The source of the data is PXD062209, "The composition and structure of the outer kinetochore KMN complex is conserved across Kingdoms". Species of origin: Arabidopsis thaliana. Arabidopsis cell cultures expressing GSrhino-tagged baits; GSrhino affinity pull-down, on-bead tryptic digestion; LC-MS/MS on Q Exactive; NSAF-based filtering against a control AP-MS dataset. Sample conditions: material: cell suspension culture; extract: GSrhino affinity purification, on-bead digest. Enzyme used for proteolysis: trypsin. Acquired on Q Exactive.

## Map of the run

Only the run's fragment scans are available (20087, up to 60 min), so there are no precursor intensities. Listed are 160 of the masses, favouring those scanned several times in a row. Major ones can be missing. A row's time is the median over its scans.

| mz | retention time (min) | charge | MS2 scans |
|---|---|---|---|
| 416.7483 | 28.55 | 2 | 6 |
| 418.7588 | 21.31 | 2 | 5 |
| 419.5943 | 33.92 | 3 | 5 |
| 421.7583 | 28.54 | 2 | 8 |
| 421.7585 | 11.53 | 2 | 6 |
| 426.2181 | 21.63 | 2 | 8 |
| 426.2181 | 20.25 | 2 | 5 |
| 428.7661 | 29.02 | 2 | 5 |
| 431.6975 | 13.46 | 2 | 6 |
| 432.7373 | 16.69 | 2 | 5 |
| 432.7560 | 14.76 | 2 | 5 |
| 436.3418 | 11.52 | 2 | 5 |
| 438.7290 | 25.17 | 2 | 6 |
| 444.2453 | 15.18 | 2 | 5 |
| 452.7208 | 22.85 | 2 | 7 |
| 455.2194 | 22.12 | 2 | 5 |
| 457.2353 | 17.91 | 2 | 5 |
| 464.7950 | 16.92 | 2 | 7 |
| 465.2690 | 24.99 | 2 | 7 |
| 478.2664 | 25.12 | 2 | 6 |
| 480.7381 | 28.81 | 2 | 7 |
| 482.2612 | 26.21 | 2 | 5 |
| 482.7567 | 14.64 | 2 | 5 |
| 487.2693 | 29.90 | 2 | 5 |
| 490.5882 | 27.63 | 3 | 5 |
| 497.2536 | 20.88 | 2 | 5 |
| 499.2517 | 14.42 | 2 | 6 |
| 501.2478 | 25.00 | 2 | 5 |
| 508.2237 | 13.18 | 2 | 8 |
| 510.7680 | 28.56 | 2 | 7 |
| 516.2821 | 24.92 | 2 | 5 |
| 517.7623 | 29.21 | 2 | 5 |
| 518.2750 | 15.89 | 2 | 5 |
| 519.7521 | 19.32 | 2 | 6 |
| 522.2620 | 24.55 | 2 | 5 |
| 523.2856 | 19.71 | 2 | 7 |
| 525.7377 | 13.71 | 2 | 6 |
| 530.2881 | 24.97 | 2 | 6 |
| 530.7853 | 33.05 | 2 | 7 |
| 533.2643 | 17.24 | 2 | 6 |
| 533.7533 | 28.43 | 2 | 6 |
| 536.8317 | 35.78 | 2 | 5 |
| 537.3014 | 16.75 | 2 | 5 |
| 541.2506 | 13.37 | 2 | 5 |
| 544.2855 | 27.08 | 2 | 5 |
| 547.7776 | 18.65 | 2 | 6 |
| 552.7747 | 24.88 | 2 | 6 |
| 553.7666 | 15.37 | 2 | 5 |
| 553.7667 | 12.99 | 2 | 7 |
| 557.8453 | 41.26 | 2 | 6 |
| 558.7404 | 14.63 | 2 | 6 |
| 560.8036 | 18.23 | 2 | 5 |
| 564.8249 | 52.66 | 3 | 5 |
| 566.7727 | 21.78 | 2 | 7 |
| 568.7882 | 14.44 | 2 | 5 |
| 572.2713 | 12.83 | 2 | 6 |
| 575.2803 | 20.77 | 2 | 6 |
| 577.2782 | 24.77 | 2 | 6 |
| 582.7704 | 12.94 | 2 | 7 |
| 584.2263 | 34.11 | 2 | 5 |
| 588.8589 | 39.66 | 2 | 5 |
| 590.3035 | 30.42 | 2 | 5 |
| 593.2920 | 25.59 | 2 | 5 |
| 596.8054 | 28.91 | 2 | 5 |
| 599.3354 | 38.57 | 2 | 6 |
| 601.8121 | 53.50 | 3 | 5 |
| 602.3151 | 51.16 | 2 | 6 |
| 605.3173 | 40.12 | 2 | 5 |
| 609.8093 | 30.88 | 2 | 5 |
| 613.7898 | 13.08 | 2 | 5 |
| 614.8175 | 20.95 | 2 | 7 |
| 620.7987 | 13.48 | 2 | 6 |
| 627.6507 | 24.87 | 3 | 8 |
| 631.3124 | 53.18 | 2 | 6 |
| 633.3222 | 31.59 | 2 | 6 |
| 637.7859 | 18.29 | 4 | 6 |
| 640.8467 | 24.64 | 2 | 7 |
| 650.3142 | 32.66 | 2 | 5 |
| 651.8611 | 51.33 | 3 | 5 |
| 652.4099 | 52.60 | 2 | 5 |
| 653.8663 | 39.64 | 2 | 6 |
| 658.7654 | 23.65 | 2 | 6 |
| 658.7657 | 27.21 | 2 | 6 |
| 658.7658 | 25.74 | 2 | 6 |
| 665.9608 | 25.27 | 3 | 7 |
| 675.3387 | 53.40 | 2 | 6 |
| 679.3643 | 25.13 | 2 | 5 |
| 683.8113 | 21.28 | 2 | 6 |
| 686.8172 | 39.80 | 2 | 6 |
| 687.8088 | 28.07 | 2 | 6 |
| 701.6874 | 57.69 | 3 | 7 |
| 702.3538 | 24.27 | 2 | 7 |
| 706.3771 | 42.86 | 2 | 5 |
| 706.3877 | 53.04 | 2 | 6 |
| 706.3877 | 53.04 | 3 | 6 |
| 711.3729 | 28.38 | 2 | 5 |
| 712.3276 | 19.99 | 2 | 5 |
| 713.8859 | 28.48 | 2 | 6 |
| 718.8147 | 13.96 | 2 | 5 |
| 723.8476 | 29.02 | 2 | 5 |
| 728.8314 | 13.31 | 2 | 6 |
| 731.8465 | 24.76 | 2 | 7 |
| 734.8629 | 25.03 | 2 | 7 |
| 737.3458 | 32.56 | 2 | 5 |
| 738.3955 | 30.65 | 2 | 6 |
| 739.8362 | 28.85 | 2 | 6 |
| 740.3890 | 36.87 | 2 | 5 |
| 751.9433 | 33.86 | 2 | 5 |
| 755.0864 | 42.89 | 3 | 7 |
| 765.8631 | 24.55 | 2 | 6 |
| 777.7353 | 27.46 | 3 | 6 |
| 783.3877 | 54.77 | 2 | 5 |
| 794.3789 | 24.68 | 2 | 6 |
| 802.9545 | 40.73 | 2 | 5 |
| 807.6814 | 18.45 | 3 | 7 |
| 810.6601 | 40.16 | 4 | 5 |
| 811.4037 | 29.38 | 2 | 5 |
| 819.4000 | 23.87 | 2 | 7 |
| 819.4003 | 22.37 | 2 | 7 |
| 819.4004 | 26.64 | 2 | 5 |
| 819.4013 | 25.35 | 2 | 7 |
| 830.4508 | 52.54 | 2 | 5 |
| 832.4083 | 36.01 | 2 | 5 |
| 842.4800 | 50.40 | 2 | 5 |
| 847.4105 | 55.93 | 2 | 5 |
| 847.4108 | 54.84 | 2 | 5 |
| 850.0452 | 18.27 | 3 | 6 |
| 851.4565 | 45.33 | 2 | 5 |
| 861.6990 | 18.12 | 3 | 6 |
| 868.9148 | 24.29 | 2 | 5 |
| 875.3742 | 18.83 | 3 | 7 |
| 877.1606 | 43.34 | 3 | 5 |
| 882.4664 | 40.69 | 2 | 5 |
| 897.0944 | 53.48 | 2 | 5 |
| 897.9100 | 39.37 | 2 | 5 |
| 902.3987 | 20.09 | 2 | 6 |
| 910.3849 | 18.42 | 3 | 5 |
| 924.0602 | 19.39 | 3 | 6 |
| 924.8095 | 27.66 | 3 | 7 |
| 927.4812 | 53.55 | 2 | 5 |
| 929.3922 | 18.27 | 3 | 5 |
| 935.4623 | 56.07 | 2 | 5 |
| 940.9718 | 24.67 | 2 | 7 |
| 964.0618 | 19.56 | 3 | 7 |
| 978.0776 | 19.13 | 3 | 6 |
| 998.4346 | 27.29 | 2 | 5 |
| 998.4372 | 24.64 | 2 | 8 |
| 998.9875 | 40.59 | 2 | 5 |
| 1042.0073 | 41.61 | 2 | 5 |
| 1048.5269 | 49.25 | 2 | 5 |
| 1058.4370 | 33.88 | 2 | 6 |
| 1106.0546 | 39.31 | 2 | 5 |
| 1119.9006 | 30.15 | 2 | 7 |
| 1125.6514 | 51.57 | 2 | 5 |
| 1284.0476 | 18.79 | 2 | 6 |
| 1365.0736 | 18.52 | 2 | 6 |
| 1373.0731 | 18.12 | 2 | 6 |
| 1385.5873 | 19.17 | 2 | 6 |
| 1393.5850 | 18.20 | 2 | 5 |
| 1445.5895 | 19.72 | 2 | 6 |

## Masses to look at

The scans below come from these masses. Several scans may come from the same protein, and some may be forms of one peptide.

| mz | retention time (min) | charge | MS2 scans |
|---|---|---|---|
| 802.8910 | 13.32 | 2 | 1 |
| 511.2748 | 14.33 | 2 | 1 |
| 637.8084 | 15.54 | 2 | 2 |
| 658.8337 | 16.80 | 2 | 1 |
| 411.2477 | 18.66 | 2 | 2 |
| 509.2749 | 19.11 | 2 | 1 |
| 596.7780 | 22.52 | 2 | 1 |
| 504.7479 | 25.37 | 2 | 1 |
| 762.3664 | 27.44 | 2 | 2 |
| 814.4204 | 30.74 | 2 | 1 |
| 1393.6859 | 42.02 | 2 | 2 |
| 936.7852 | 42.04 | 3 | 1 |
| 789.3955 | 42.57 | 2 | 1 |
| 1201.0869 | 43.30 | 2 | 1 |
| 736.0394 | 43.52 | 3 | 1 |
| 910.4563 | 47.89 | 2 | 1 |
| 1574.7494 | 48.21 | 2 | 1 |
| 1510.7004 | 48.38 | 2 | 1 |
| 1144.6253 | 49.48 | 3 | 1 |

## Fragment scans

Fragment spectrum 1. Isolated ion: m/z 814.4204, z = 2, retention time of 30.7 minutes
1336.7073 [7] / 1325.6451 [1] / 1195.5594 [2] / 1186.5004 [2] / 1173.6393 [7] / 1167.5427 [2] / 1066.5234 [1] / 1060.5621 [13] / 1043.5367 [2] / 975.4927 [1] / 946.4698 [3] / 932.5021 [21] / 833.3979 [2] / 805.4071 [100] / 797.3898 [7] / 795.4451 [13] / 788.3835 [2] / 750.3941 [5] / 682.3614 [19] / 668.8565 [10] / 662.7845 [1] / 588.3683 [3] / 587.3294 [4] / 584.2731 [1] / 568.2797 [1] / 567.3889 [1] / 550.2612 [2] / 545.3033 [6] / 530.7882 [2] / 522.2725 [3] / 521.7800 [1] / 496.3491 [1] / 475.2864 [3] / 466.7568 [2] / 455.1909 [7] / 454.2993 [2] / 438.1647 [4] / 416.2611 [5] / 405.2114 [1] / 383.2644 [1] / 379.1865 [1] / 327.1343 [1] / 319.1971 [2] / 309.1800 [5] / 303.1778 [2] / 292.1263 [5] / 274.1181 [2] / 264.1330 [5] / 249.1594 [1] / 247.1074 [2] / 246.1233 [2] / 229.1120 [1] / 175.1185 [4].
Fragment assignments:
175.1185 → y1 +R
303.1778 → y2 +Q
416.2611 → y3 +L
545.3033 → y4 +E
682.3614 → y5 +H
795.4451 → y6 +I
932.5021 → y7 +H
466.7568 → y7++
1060.5621 → y8 +Q
530.7882 → y8++
1173.6393 → y9 +L
587.3294 → y9++
1336.7073 → y10 +Y
668.8565 → y10++
750.3941 → y11++ +Y
292.1263 → b2 +QY
455.1909 → b3 +Y
568.2797 → b4 +L
833.3979 → b6 +QH
946.4698 → b7 +I
1325.6451 → b10 +HEL
1043.5367 → y8-NH3
521.7800 → y8-H2O++
522.2725 → y8-NH3++
274.1181 → b2-H2O
438.1647 → b3-NH3
550.2612 → b4-H2O
1066.5234 → b8-NH3
1195.5594 → b9-NH3
264.1330 → a2
805.4071 → precursor-H2O++
327.1343 → internal YY
405.2114 → internal YLQ
Peptide call: QYYLQHIHELQR, probability 99%
From: 26S proteasome regulatory subunit 8 homolog A (RPT6A, Q9C5U3)

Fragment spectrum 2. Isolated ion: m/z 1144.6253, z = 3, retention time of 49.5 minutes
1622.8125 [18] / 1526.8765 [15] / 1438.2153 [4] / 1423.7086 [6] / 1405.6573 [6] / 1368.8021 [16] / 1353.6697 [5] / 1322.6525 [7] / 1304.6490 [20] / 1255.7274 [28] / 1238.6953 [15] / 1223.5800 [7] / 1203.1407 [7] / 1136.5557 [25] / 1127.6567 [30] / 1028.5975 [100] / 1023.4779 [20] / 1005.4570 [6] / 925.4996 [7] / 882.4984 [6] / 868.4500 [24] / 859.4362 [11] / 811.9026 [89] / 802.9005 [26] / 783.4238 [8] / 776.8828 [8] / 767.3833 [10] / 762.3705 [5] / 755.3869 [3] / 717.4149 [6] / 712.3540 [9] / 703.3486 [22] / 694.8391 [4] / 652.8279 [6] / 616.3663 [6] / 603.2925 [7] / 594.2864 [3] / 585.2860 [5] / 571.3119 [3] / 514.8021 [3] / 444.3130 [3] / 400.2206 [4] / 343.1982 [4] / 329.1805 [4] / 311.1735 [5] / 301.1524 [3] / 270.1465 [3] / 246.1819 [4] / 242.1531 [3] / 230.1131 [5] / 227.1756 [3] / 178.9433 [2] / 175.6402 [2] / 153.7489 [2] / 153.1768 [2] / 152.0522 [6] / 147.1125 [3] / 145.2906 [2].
Fragment assignments:
147.1125 → y1 +K
246.1819 → y2 +V
444.3130 → y4 +VV
616.3663 → y6 +GD
717.4149 → y7 +T
1028.5975 → y10 +PTL
514.8021 → y10++
1127.6567 → y11 +V
1255.7274 → y12 +Q
1368.8021 → y13 +I
1526.8765 → y15 +GT
1023.4779 → b10
1136.5557 → b11 +L
1223.5800 → b12 +S
1322.6525 → b13 +V
1423.7086 → b14 +T
712.3540 → b14++
1622.8125 → b16 +QA
811.9026 → b16++
868.4500 → b17++ +I
1238.6953 → y12-NH3
1005.4570 → b10-H2O
603.2925 → b12-H2O++
1304.6490 → b13-H2O
652.8279 → b13-H2O++
703.3486 → b14-H2O++
767.3833 → b15-H2O++
802.9005 → b16-H2O++
859.4362 → b17-H2O++
227.1756 → internal IL
230.1131 → internal TQ
301.1524 → internal TQA
311.1735 → internal VTQ-H2O
329.1805 → internal VTQ
343.1982 → internal TIQ
400.2206 → internal VTQA
585.2860 → internal PTLTGD
Peptide call: EGSDIHVDAVLSVTQAILGGTIQVPTLTGDVVVK, probability 99%
From: Chaperone protein dnaJ GFA2, mitochondrial (GFA2, Q8GWW8)

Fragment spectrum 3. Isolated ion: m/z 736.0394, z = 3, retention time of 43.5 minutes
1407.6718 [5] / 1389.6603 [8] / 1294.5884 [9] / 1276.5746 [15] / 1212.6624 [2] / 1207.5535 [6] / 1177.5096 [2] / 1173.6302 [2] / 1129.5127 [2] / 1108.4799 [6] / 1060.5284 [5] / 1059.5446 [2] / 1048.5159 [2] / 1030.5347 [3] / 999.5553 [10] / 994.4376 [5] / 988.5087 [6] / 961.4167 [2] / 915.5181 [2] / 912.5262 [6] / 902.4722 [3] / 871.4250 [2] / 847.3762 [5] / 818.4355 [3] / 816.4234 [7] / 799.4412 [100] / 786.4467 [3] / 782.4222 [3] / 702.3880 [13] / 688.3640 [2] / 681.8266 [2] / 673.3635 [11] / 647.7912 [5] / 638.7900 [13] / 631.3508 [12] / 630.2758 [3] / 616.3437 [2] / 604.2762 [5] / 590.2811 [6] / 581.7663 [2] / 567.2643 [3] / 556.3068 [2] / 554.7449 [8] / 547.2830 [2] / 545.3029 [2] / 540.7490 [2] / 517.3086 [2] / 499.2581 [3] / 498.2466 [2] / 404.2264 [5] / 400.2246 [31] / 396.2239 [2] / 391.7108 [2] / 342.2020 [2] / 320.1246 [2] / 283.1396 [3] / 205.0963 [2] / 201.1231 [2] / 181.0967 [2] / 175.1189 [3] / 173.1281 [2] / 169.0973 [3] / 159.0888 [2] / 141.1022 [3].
Fragment assignments:
175.1189 → y1 +R
404.2264 → y3 +TQ
517.3086 → y4 +I
631.3508 → y5 +N
702.3880 → y6 +A
799.4412 → y7 +P
400.2246 → y7++
912.5262 → y8 +I
999.5553 → y9 +S
1212.6624 → y11 +NV
205.0963 → b2 +FG
320.1246 → b3 +D
847.3762 → b7
994.4376 → b8 +F
1108.4799 → b9 +N
554.7449 → b9++
1207.5535 → b10 +V
604.2762 → b10++
1294.5884 → b11 +S
647.7912 → b11++
1407.6718 → b12 +I
782.4222 → y7-NH3
391.7108 → y7-NH3++
1276.5746 → b11-H2O
638.7900 → b11-H2O++
1389.6603 → b12-H2O
141.1022 → internal PA-CO
169.0973 → internal PA
173.1281 → internal SI-CO
201.1231 → internal SI
283.1396 → internal PAN
396.2239 → internal IPAN
498.2466 → internal VHFN
Peptide call: FGDQYVHFNVSIPANITQR, probability 99%
From: Chaperone protein dnaJ GFA2, mitochondrial (GFA2, Q8GWW8)

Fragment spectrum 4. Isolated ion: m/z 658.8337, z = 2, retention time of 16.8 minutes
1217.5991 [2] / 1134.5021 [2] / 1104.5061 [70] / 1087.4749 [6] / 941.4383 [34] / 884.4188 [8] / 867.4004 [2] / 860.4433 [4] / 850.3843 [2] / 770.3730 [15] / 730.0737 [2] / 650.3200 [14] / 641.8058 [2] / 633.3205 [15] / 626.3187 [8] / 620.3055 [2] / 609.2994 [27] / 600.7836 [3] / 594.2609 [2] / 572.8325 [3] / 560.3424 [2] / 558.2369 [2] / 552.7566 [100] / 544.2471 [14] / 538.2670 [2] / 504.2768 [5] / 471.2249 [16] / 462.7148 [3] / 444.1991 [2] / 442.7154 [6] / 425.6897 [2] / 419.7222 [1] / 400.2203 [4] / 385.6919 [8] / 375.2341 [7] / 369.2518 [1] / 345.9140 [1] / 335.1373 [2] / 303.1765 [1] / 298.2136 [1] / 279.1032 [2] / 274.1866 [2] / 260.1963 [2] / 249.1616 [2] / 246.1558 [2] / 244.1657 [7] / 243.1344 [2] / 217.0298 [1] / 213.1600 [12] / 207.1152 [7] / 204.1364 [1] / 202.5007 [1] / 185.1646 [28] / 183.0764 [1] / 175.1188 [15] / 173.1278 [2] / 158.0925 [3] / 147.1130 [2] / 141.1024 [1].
Fragment assignments:
175.1188 → y1 +R
274.1866 → y2 +V
375.2341 → y3 +T
504.2768 → y4 +E
633.3205 → y5 +E
770.3730 → y6 +H
385.6919 → y6++
884.4188 → y7 +N
442.7154 → y7++
941.4383 → y8 +G
471.2249 → y8++
1104.5061 → y9 +Y
552.7566 → y9++
1217.5991 → y10 +I
609.2994 → y10++
213.1600 → b2 +VI
158.0925 → y1-NH3
867.4004 → y7-NH3
1087.4749 → y9-NH3
544.2471 → y9-NH3++
600.7836 → y10-NH3++
462.7148 → b8-H2O++
185.1646 → a2
650.3200 → precursor-NH3++
335.1373 → internal YGN
Peptide call: VIYGNHEETVR, probability 99%
From: Mitogen-activated protein kinase kinase 4 (MKK4, O80397)

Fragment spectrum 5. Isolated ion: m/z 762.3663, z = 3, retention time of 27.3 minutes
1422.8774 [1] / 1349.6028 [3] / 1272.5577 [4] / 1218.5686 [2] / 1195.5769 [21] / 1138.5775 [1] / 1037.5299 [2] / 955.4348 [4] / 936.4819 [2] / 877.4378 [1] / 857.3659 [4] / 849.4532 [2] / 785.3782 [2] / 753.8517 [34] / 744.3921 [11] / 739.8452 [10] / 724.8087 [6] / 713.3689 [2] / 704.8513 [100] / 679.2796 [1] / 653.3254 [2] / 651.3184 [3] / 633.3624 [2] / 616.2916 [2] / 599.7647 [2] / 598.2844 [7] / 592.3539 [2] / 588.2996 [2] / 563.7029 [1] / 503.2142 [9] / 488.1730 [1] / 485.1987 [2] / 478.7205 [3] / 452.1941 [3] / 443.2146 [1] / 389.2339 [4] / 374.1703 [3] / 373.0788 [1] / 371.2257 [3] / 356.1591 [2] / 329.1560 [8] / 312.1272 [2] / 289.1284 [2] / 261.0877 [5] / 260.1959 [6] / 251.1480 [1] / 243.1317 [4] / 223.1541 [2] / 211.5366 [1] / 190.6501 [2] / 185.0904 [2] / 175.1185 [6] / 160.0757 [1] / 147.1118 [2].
Fragment assignments: no assignments
Peptide call: not identified

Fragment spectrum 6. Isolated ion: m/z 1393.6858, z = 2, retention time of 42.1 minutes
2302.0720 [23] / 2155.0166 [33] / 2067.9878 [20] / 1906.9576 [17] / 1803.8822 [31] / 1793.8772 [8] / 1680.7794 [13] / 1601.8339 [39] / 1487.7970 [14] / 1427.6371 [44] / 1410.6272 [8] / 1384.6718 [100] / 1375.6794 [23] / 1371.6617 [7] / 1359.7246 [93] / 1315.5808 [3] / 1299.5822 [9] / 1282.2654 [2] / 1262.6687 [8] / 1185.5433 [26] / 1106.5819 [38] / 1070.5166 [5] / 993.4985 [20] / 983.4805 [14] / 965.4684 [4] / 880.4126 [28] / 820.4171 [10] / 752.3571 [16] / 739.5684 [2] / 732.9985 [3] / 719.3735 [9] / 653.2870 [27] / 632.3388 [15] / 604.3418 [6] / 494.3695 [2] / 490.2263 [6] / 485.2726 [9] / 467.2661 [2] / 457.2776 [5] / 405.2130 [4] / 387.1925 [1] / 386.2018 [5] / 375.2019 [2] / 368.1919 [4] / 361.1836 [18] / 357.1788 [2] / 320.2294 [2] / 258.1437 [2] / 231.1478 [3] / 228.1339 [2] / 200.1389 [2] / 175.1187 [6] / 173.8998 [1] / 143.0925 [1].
Fragment assignments:
175.1187 → y1 +R
361.1836 → y3 +GE
490.2263 → y4 +E
653.2870 → y5 +Y
752.3571 → y6 +V
880.4126 → y7 +Q
993.4985 → y8 +I
1106.5819 → y9 +L
1262.6687 → y11 +GV
1359.7246 → y12 +P
1487.7970 → y13 +Q
1601.8339 → y14 +N
1803.8822 → y16 +SD
2067.9878 → y18 +TY
2155.0166 → y19 +S
2302.0720 → y20 +F
258.1437 → b2 +KE
386.2018 → b3 +Q
485.2726 → b4 +V
632.3388 → b5 +F
719.3735 → b6 +S
820.4171 → b7 +T
983.4805 → b8 +Y
1070.5166 → b9 +S
1185.5433 → b10 +D
1299.5822 → b11 +N
1427.6371 → b12 +Q
1680.7794 → b15 +PGV
1793.8772 → b16 +L
1906.9576 → b17 +I
368.1919 → b3-H2O
467.2661 → b4-H2O
965.4684 → b8-H2O
1410.6272 → b12-NH3
457.2776 → a4
604.3418 → a5
1384.6718 → precursor-H2O++
200.1389 → internal QV-CO
228.1339 → internal QV
357.1788 → internal EQV
375.2019 → internal QVF
Peptide call: KEQVFSTYSDNQPGVLIQVYEGER, probability 99%
From: Heat shock 70 kDa protein 1 (HSP70-1, P22953) (or a close relative)

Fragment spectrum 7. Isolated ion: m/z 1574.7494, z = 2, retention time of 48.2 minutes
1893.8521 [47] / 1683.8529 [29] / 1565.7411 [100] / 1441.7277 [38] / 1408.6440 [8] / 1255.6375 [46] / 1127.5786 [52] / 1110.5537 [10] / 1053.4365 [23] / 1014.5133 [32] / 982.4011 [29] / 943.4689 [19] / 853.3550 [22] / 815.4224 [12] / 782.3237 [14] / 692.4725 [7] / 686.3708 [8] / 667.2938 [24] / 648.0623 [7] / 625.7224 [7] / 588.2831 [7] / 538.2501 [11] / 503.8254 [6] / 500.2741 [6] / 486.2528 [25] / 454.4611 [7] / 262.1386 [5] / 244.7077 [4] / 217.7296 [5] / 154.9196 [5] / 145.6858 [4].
Fragment assignments:
262.1386 → y2 +DK
538.2501 → y4 +FE
667.2938 → y5 +E
782.3237 → y6 +D
853.3550 → y7 +A
982.4011 → y8 +E
1053.4365 → y9 +A
1408.6440 → y12 +NQL
1893.8521 → y16
486.2528 → b4
686.3708 → b6 +SI
815.4224 → b7 +E
943.4689 → b8 +Q
1014.5133 → b9 +A
1127.5786 → b10 +I
1255.6375 → b11 +Q
1441.7277 → b12 +W
1683.8529 → b14 +LE
1110.5537 → b10-NH3
1565.7411 → precursor-H2O++
Peptide call: KIEDSIEQAIQWLEGNQLAEADEFEDK, probability 99%
From: Heat shock 70 kDa protein 1 (HSP70-1, P22953)

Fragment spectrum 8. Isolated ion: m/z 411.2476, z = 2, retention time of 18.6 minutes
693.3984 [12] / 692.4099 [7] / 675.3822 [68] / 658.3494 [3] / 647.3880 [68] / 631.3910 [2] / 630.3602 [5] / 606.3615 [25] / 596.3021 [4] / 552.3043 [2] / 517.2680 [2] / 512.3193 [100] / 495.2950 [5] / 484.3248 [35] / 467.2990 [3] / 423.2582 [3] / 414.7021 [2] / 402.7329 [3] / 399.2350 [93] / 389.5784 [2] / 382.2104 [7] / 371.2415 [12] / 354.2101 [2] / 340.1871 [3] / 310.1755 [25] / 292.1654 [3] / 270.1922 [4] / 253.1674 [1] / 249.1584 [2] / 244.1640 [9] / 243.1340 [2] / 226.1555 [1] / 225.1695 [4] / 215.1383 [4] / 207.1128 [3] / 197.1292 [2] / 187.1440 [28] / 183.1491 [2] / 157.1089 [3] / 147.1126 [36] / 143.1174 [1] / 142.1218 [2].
Fragment assignments: no assignments
Peptide call: not identified

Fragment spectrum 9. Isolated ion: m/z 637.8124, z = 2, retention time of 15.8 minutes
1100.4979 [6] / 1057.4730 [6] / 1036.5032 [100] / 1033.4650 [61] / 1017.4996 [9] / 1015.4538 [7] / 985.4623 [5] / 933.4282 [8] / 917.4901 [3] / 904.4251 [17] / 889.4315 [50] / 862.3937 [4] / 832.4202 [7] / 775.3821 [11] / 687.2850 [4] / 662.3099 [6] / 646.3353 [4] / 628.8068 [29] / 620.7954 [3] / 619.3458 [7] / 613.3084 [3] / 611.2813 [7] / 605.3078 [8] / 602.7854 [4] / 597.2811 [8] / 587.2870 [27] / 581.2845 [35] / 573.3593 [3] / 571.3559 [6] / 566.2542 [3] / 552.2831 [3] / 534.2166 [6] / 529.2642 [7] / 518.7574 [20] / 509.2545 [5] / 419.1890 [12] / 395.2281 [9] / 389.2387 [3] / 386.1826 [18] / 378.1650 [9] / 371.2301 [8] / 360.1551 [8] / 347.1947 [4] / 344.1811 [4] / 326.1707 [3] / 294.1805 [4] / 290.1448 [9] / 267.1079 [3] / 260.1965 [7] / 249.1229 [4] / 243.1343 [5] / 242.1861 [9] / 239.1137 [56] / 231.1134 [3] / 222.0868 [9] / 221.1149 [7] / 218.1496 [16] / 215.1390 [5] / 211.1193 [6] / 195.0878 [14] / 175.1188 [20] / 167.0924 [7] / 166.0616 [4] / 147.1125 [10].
Fragment assignments:
175.1188 → y1 +R
290.1448 → y2 +D
419.1890 → y3 +E
534.2166 → y4 +D
662.3099 → y5 +K
775.3821 → y6 +L
832.4202 → y7 +G
889.4315 → y8 +G
1036.5032 → y9 +F
518.7574 → y9++
587.2870 → y10++ +H
239.1137 → b2 +TH
386.1826 → b3 +F
613.3084 → b6 +GGL
985.4623 → b9 +KDE
1100.4979 → b10 +D
211.1193 → a2
628.8068 → precursor-H2O++
Peptide call: THFGGLKDEDR, probability 99%
From: NADH dehydrogenase [ubiquinone] flavoprotein 1, mitochondrial (At5g08530, Q9FNN5)
Probable second peptide in the scan: LKEEEEVAEAK, 2+, precursor 637.83. Ions: y1 147.1125, y2 218.1496, b2 242.1861, y3 347.1947, b3 371.2301, y6 646.3353, y8 904.4251, y9 1033.4650

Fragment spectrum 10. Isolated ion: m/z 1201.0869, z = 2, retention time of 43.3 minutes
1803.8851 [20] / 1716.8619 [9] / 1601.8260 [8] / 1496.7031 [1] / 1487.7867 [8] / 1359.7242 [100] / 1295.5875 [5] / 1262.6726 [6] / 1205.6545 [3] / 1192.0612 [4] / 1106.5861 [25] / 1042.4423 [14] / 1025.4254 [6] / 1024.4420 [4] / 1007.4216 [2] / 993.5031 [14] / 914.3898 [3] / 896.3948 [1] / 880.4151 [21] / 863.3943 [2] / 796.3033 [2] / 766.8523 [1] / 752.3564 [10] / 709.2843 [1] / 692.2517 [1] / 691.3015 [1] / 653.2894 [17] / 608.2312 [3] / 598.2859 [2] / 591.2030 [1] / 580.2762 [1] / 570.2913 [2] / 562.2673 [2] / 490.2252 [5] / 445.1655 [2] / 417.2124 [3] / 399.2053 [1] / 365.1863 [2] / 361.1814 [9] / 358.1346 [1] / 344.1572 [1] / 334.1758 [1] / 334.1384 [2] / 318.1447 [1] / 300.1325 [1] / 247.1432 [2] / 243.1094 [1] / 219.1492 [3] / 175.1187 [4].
Relative to scan 6, this peptide measures about 385.20 Da lighter. Shared peaks include that scan's y7, y8, y9, y11, y12, y13, y14 and y16. Moved by the same mass: scan 6's b5 to 247.1432 (b2 here), b6 to 334.1758 (b3 here), b8 to 598.2859 (b5 here), b11 to 914.3898 (b8 here), b12 to 1042.4423 (b9 here).
Fragment assignments:
175.1187 → y1 +R
361.1814 → y3 +GE
490.2252 → y4 +E
653.2894 → y5 +Y
752.3564 → y6 +V
880.4151 → y7 +Q
993.5031 → y8 +I
1106.5861 → y9 +L
1205.6545 → y10 +V
1262.6726 → y11 +G
1359.7242 → y12 +P
1487.7867 → y13 +Q
1601.8260 → y14 +N
1716.8619 → y15 +D
1803.8851 → y16 +S
247.1432 → b2 +VF
334.1758 → b3 +S
598.2859 → b5 +TY
914.3898 → b8 +SDN
1042.4423 → b9 +Q
1295.5875 → b12 +PGV
344.1572 → y3-NH3
863.3943 → y7-NH3
417.2124 → b4-H2O
580.2762 → b5-H2O
1024.4420 → b9-H2O
1025.4254 → b9-NH3
219.1492 → a2
570.2913 → a5
243.1094 → internal NQ
358.1346 → internal DNQ
445.1655 → internal SDNQ
Peptide call: VFSTYSDNQPGVLIQVYEGER, probability 99%
From: Heat shock 70 kDa protein 1 (HSP70-1, P22953) (or a close relative)

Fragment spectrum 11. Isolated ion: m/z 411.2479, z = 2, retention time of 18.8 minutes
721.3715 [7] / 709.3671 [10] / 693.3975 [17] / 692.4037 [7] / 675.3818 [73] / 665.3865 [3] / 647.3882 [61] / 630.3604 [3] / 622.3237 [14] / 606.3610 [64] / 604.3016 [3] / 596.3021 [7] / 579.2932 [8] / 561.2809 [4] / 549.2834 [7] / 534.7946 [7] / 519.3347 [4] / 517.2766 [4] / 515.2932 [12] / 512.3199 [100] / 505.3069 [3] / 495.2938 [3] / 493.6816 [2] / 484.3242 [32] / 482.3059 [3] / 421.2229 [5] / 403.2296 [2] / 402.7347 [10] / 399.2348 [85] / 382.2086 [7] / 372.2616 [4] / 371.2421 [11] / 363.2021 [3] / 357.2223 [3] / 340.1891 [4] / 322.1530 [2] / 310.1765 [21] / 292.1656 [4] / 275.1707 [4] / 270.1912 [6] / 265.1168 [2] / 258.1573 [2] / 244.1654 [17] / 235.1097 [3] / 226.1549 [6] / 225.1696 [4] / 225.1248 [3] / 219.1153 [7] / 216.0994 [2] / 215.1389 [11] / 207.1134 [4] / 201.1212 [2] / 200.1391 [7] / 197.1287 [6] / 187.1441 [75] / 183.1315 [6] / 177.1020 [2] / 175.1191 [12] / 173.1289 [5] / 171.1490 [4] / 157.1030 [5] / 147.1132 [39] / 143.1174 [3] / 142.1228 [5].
Fragment assignments: no assignments
Peptide call: unknown

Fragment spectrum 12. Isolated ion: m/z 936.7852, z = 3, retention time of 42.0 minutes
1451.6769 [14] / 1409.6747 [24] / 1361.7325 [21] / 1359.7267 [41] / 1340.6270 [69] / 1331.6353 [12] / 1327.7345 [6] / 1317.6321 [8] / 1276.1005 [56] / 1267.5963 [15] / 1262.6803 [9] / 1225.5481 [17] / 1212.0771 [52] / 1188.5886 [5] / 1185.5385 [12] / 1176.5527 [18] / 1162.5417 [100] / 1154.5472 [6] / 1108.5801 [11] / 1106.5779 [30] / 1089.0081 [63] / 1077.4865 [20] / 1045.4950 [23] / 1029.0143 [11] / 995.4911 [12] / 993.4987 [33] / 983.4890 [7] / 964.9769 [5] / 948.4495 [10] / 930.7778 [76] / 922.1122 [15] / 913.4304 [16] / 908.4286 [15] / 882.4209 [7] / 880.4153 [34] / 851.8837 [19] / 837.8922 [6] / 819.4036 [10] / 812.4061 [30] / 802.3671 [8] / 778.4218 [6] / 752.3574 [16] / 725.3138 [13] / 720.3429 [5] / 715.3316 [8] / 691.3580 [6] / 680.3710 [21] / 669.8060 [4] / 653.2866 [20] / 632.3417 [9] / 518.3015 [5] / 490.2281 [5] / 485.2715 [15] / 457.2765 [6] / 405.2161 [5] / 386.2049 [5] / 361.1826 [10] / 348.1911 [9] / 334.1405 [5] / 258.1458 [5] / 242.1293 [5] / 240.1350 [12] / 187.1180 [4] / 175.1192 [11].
Fragment assignments: no assignments
Peptide call: no confident match

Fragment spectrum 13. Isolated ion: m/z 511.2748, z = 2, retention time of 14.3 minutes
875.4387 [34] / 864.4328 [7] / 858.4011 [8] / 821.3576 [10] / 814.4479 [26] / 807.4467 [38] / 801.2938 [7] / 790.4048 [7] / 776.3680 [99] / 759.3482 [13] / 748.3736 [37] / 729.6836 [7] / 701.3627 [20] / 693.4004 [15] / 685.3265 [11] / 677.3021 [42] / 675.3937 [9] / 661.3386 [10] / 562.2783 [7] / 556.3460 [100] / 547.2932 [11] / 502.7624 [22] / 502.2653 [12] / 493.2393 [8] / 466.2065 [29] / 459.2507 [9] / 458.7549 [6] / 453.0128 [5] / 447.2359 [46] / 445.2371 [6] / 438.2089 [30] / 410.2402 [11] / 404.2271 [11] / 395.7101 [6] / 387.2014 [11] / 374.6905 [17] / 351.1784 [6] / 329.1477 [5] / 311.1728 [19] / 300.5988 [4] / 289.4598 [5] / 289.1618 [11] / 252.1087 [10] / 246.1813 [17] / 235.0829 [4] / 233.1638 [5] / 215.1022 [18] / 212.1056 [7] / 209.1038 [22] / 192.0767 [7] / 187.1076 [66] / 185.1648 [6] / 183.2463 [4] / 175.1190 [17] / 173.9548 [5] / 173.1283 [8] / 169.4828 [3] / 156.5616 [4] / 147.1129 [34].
Fragment assignments:
147.1129 → y1 +K
246.1813 → y2 +V
556.3460 → y5 +PNV
693.4004 → y6 +H
807.4467 → y7 +N
404.2271 → y7++
215.1022 → b2 +DV
329.1477 → b3 +N
466.2065 → b4 +H
677.3021 → b6 +PN
776.3680 → b7 +V
875.4387 → b8 +V
395.7101 → y7-NH3++
759.3482 → b7-NH3
187.1076 → a2
438.2089 → a4
748.3736 → a7
502.2653 → precursor-H2O++
502.7624 → precursor-NH3++
252.1087 → internal NH
311.1728 → internal PNV
351.1784 → internal VNH
410.2402 → internal PNVV
Peptide call: DVNHPNVVK, probability 99%
From: Mitogen-activated protein kinase kinase 4 (MKK4, O80397)

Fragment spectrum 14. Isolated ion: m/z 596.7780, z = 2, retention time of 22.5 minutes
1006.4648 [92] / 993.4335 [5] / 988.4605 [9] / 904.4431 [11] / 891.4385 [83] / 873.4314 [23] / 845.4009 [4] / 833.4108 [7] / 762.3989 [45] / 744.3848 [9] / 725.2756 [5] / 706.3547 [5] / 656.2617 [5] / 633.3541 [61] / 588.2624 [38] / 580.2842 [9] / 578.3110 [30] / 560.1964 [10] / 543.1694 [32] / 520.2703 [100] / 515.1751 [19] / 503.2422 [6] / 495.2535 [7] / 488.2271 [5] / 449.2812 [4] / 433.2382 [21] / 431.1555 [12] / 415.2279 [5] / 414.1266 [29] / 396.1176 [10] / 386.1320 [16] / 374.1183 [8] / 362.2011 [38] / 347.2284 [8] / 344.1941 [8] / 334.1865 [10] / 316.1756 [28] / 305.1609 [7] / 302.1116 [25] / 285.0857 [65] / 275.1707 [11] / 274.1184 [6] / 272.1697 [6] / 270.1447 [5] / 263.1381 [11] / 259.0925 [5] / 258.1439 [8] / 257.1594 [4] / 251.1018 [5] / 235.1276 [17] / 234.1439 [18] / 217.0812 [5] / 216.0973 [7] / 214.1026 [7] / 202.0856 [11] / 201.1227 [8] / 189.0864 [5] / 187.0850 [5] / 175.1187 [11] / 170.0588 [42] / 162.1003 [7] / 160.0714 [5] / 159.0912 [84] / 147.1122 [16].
Fragment assignments:
147.1122 → y1 +K
275.1707 → y2 +Q
362.2011 → y3 +S
433.2382 → y4 +A
520.2703 → y5 +S
633.3541 → y6 +I
762.3989 → y7 +E
891.4385 → y8 +E
1006.4648 → y9 +D
302.1116 → b2 +WD
431.1555 → b3 +E
560.1964 → b4 +E
257.1594 → y2-H2O
258.1439 → y2-NH3
344.1941 → y3-H2O
415.2279 → y4-H2O
503.2422 → y5-NH3
744.3848 → y7-H2O
873.4314 → y8-H2O
988.4605 → y9-H2O
274.1184 → a2
588.2624 → precursor-NH3++
201.1227 → internal IS
216.0973 → internal SQ
259.0925 → internal EE
374.1183 → internal DEE
159.0912 → imm(W)
Peptide call: WDEEISASQK, probability 99%
From: Ubiquitin carboxyl-terminal hydrolase 23 (UBP23, Q9FPS4)

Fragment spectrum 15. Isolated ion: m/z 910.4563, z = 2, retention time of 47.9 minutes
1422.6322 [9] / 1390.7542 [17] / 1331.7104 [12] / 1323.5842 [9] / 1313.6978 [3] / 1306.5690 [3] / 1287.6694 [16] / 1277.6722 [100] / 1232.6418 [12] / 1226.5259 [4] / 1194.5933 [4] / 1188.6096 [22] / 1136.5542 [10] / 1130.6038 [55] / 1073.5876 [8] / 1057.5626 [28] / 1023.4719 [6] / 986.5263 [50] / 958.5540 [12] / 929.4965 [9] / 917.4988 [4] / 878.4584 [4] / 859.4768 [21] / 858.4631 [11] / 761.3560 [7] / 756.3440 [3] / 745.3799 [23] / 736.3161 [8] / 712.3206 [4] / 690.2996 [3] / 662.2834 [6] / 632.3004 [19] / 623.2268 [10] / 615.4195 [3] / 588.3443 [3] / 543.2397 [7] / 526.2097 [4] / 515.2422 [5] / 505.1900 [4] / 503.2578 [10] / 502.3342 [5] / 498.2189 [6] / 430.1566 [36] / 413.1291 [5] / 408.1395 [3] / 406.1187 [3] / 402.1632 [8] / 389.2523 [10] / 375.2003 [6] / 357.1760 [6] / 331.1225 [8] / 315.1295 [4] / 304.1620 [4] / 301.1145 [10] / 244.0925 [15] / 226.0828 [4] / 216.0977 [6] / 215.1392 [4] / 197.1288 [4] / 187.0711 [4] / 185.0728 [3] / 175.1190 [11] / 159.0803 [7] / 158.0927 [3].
Fragment assignments:
175.1190 → y1 +R
389.2523 → y3 +TI
502.3342 → y4 +L
615.4195 → y5 +L
958.5540 → y8 +VDE
1073.5876 → y9 +D
1130.6038 → y10 +G
1277.6722 → y11 +F
1390.7542 → y12 +I
187.0711 → b2 +DA
301.1145 → b3 +N
430.1566 → b4 +E
543.2397 → b5 +I
158.0927 → y1-NH3
413.1291 → b4-NH3
526.2097 → b5-NH3
402.1632 → a4
515.2422 → a5
197.1288 → internal LT-H2O
215.1392 → internal LT
216.0977 → internal NE-CO
226.0828 → internal NE-H2O
244.0925 → internal NE
315.1295 → internal ANE
357.1760 → internal NEI
Peptide call: DANEIFGDVDELLTIR, probability 99%
From: Transcription elongation factor SPT6 homolog (SPT6, A8MS85)

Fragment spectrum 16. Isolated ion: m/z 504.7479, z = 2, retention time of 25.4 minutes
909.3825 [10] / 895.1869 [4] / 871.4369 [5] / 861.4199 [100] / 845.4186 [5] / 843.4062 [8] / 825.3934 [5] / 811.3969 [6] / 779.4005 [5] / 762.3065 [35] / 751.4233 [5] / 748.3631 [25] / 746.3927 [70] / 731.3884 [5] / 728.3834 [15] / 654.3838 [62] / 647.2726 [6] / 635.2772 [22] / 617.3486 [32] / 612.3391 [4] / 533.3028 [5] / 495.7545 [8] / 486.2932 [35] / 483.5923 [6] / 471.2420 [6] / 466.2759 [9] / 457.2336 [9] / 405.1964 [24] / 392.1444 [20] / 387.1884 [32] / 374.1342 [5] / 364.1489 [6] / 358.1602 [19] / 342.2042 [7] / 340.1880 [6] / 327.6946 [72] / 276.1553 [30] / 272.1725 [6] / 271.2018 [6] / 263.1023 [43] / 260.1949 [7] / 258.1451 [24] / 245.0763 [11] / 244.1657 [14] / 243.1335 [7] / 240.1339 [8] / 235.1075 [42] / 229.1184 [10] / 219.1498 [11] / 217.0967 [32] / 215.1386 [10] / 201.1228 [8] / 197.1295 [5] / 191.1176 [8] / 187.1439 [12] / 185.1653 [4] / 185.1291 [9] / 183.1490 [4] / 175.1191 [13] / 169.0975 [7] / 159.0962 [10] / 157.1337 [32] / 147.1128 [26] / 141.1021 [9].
Fragment assignments:
147.1128 → y1 +K
276.1553 → y2 +E
405.1964 → y3 +E
617.3486 → y5 +LV
746.3927 → y6 +E
861.4199 → y7 +D
263.1023 → b2 +FD
392.1444 → b3 +E
258.1451 → y2-H2O
387.1884 → y3-H2O
728.3834 → y6-H2O
843.4062 → y7-H2O
374.1342 → b3-H2O
235.1075 → a2
364.1489 → a3
201.1228 → internal VE-CO
215.1386 → internal EL-CO
229.1184 → internal VE
243.1335 → internal EL
245.0763 → internal DE
342.2042 → internal ELV
358.1602 → internal DEL
471.2420 → internal ELVE
Peptide call: FDELVEEK, probability 99%
From: Iron-sulfur assembly protein IscA-like 1, mitochondrial (At2g16710, Q8LBM4)

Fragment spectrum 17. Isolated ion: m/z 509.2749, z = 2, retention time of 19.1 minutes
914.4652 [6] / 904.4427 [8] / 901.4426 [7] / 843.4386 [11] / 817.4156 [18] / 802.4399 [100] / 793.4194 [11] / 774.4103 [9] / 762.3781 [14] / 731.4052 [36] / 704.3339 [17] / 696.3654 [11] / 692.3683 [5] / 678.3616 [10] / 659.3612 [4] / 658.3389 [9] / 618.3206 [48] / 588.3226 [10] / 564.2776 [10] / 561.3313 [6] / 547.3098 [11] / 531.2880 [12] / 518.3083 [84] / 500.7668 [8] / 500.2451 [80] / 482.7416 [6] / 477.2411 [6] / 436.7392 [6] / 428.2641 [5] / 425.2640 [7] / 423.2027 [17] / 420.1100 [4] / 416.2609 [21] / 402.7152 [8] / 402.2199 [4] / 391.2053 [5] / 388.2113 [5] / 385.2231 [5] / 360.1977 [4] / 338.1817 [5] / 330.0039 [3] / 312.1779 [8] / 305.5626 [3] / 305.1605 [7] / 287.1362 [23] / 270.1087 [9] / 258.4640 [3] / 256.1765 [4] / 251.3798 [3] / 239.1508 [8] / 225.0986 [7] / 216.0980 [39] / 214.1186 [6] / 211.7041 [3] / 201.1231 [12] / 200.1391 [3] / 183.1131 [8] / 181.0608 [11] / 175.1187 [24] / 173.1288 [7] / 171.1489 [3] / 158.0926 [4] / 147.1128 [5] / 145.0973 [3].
Fragment assignments:
175.1187 → y1 +R
518.3083 → y4 +PVF
762.3781 → y6 +ED
256.1765 → b2 +VR
385.2231 → b3 +E
500.2451 → b4 +D
696.3654 → b6 +PV
843.4386 → b7 +F
158.0926 → y1-NH3
305.1605 → y2-NH3
239.1508 → b2-NH3
678.3616 → b6-H2O
500.7668 → precursor-NH3++
Peptide call: VREDPVFR, probability 90%
From: Chaperone protein dnaJ GFA2, mitochondrial (GFA2, Q8GWW8)

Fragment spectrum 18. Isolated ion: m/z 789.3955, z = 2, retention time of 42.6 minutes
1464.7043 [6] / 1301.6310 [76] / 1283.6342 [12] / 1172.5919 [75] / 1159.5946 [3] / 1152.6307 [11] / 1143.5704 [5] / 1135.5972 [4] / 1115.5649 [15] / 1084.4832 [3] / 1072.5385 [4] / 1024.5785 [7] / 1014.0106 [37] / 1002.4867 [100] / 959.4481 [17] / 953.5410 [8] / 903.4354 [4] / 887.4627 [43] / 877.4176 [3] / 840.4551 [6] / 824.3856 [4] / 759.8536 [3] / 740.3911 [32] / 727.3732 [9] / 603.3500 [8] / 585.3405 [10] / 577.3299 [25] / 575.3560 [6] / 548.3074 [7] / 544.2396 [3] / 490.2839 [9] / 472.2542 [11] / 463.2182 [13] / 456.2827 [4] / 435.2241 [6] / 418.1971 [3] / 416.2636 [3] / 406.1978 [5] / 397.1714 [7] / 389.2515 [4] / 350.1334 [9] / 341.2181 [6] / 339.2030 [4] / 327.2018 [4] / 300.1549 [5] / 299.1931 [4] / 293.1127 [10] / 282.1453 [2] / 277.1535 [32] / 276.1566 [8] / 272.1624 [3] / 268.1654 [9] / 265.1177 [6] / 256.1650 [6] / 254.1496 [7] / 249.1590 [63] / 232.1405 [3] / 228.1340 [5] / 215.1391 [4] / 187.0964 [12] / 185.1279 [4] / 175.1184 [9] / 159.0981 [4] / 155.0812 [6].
Fragment assignments:
175.1184 → y1 +R
389.2515 → y3 +IT
577.3299 → y5 +ST
740.3911 → y6 +Y
887.4627 → y7 +F
1002.4867 → y8 +D
1115.5649 → y9 +I
1172.5919 → y10 +G
1301.6310 → y11 +E
1464.7043 → y12 +Y
277.1535 → b2 +LY
406.1978 → b3 +E
463.2182 → b4 +G
435.2241 → y7-H2O++
1283.6342 → y11-H2O
249.1590 → a2
215.1391 → internal TI
265.1177 → internal YE-CO
282.1453 → internal EGI-H2O
293.1127 → internal YE
300.1549 → internal EGI
350.1334 → internal YEG
Peptide call: LYEGIDFYSTITR, probability 99%
From: Heat shock 70 kDa protein 1 (HSP70-1, P22953)

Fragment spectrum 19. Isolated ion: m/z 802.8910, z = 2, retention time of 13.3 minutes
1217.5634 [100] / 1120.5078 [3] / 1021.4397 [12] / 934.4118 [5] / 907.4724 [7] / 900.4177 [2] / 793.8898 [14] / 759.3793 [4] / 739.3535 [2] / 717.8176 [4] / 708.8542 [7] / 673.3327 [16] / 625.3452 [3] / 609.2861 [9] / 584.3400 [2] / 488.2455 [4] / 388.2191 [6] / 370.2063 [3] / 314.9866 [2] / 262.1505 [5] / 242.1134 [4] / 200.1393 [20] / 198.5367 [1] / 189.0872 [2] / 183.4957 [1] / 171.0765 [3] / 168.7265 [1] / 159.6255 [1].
Fragment assignments:
262.1505 → y2 +SR
488.2455 → y4 +PE
934.4118 → y8
1021.4397 → y9 +S
1120.5078 → y10 +V
1217.5634 → y11 +P
609.2861 → y11++
673.3327 → y12++ +K
708.8542 → y13++ +A
759.3793 → y14++ +T
189.0872 → b2 +ST
388.2191 → b4 +AK
584.3400 → b6 +PV
171.0765 → b2-H2O
242.1134 → b3-H2O
370.2063 → b4-H2O
793.8898 → precursor-H2O++
200.1393 → internal AK
Peptide call: STAKPVSESETPESR, probability 99%
From: Protein SLOW WALKER 1 (SWA1, O82266)

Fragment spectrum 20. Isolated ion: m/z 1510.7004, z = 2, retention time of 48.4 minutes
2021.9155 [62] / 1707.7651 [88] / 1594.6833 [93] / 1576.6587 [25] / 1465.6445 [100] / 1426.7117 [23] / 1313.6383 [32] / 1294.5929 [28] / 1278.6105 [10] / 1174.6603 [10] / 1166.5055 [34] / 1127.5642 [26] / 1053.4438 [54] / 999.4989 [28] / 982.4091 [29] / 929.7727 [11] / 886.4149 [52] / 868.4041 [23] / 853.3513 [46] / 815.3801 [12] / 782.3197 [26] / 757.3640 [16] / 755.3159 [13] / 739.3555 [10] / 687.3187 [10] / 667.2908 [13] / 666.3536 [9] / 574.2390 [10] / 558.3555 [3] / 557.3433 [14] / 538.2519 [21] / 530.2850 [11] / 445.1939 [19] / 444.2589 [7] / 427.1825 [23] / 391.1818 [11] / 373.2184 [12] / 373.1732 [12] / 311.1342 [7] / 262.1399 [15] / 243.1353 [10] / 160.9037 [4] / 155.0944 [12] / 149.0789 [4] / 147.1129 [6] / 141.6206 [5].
Relative to scan 7, the neutral mass is about 128.10 Da lighter. Shared peaks include that scan's y2, y4, y5, y6, y7, y8 and y9. Moved by the same mass: that scan's b7 to 687.3187 (b6 here), b8 to 815.3801 (b7 here), b9 to 886.4149 (b8 here), b10 to 999.4989 (b9 here), b11 to 1127.5642 (b10 here).
Fragment assignments:
147.1129 → y1 +K
262.1399 → y2 +D
391.1818 → y3 +E
538.2519 → y4 +F
667.2908 → y5 +E
782.3197 → y6 +D
853.3513 → y7 +A
982.4091 → y8 +E
1053.4438 → y9 +A
1166.5055 → y10 +L
1294.5929 → y11 +Q
1465.6445 → y13 +GN
1594.6833 → y14 +E
1707.7651 → y15 +L
2021.9155 → y17 +QW
243.1353 → b2 +IE
445.1939 → b4 +DS
687.3187 → b6 +IE
815.3801 → b7 +Q
886.4149 → b8 +A
999.4989 → b9 +I
1127.5642 → b10 +Q
1313.6383 → b11 +W
1426.7117 → b12 +L
373.1732 → y3-H2O
1576.6587 → y14-H2O
427.1825 → b4-H2O
868.4041 → b8-H2O
Peptide call: IEDSIEQAIQWLEGNQLAEADEFEDK, probability 99%
From: Heat shock 70 kDa protein 1 (HSP70-1, P22953)

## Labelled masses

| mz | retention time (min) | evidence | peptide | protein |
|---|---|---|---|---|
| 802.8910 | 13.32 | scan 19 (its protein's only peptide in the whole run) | STAKPVSESETPESR | SWA1 (rests on one peptide) |
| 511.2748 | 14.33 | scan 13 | DVNHPNVVK | MKK4 |
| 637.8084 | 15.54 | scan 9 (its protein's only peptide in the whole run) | THFGGLKDEDR | At5g08530 (rests on one peptide) |
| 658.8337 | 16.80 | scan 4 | VIYGNHEETVR | MKK4 |
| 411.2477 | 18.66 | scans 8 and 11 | unassigned | - |
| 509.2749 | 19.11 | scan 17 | VREDPVFR | GFA2 |
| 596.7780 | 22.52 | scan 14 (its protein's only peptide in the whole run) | WDEEISASQK | UBP23 (rests on one peptide) |
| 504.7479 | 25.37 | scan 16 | FDELVEEK | At2g16710 |
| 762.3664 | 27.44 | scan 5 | unassigned | - |
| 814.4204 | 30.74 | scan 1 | QYYLQHIHELQR | RPT6A |
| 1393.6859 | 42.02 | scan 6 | KEQVFSTYSDNQPGVLIQVYEGER | HSP70-1 (or a close relative) |
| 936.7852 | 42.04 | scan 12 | unassigned | - |
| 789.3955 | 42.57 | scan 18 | LYEGIDFYSTITR | HSP70-1 |
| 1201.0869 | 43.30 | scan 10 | VFSTYSDNQPGVLIQVYEGER | HSP70-1 (or a close relative) |
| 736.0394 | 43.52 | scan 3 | FGDQYVHFNVSIPANITQR | GFA2 |
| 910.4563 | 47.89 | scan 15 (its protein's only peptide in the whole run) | DANEIFGDVDELLTIR | SPT6 (rests on one peptide) |
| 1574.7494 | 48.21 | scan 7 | KIEDSIEQAIQWLEGNQLAEADEFEDK | HSP70-1 |
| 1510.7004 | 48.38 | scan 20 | IEDSIEQAIQWLEGNQLAEADEFEDK | HSP70-1 |
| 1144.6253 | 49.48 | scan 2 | EGSDIHVDAVLSVTQAILGGTIQVPTLTGDVVVK | GFA2 |

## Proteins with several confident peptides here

- Scans 2, 3 and 17: 3 peptides of Chaperone protein dnaJ GFA2, mitochondrial (GFA2, Q8GWW8). These scans cover residues 344-351, 353-386 and 412-430 of its 456 residues.
- Scans 4 and 13: 2 peptides of Mitogen-activated protein kinase kinase 4 (MKK4, O80397). These scans cover residues 109-119 and 131-139 of its 366 residues.
- Scans 6, 7, 10, 18 and 20: 5 peptides of Heat shock 70 kDa protein 1 (HSP70-1, P22953). These scans cover residues 293-305, 430-453 and 575-601 of its 651 residues. 2 of the peptides could also come from a close relative.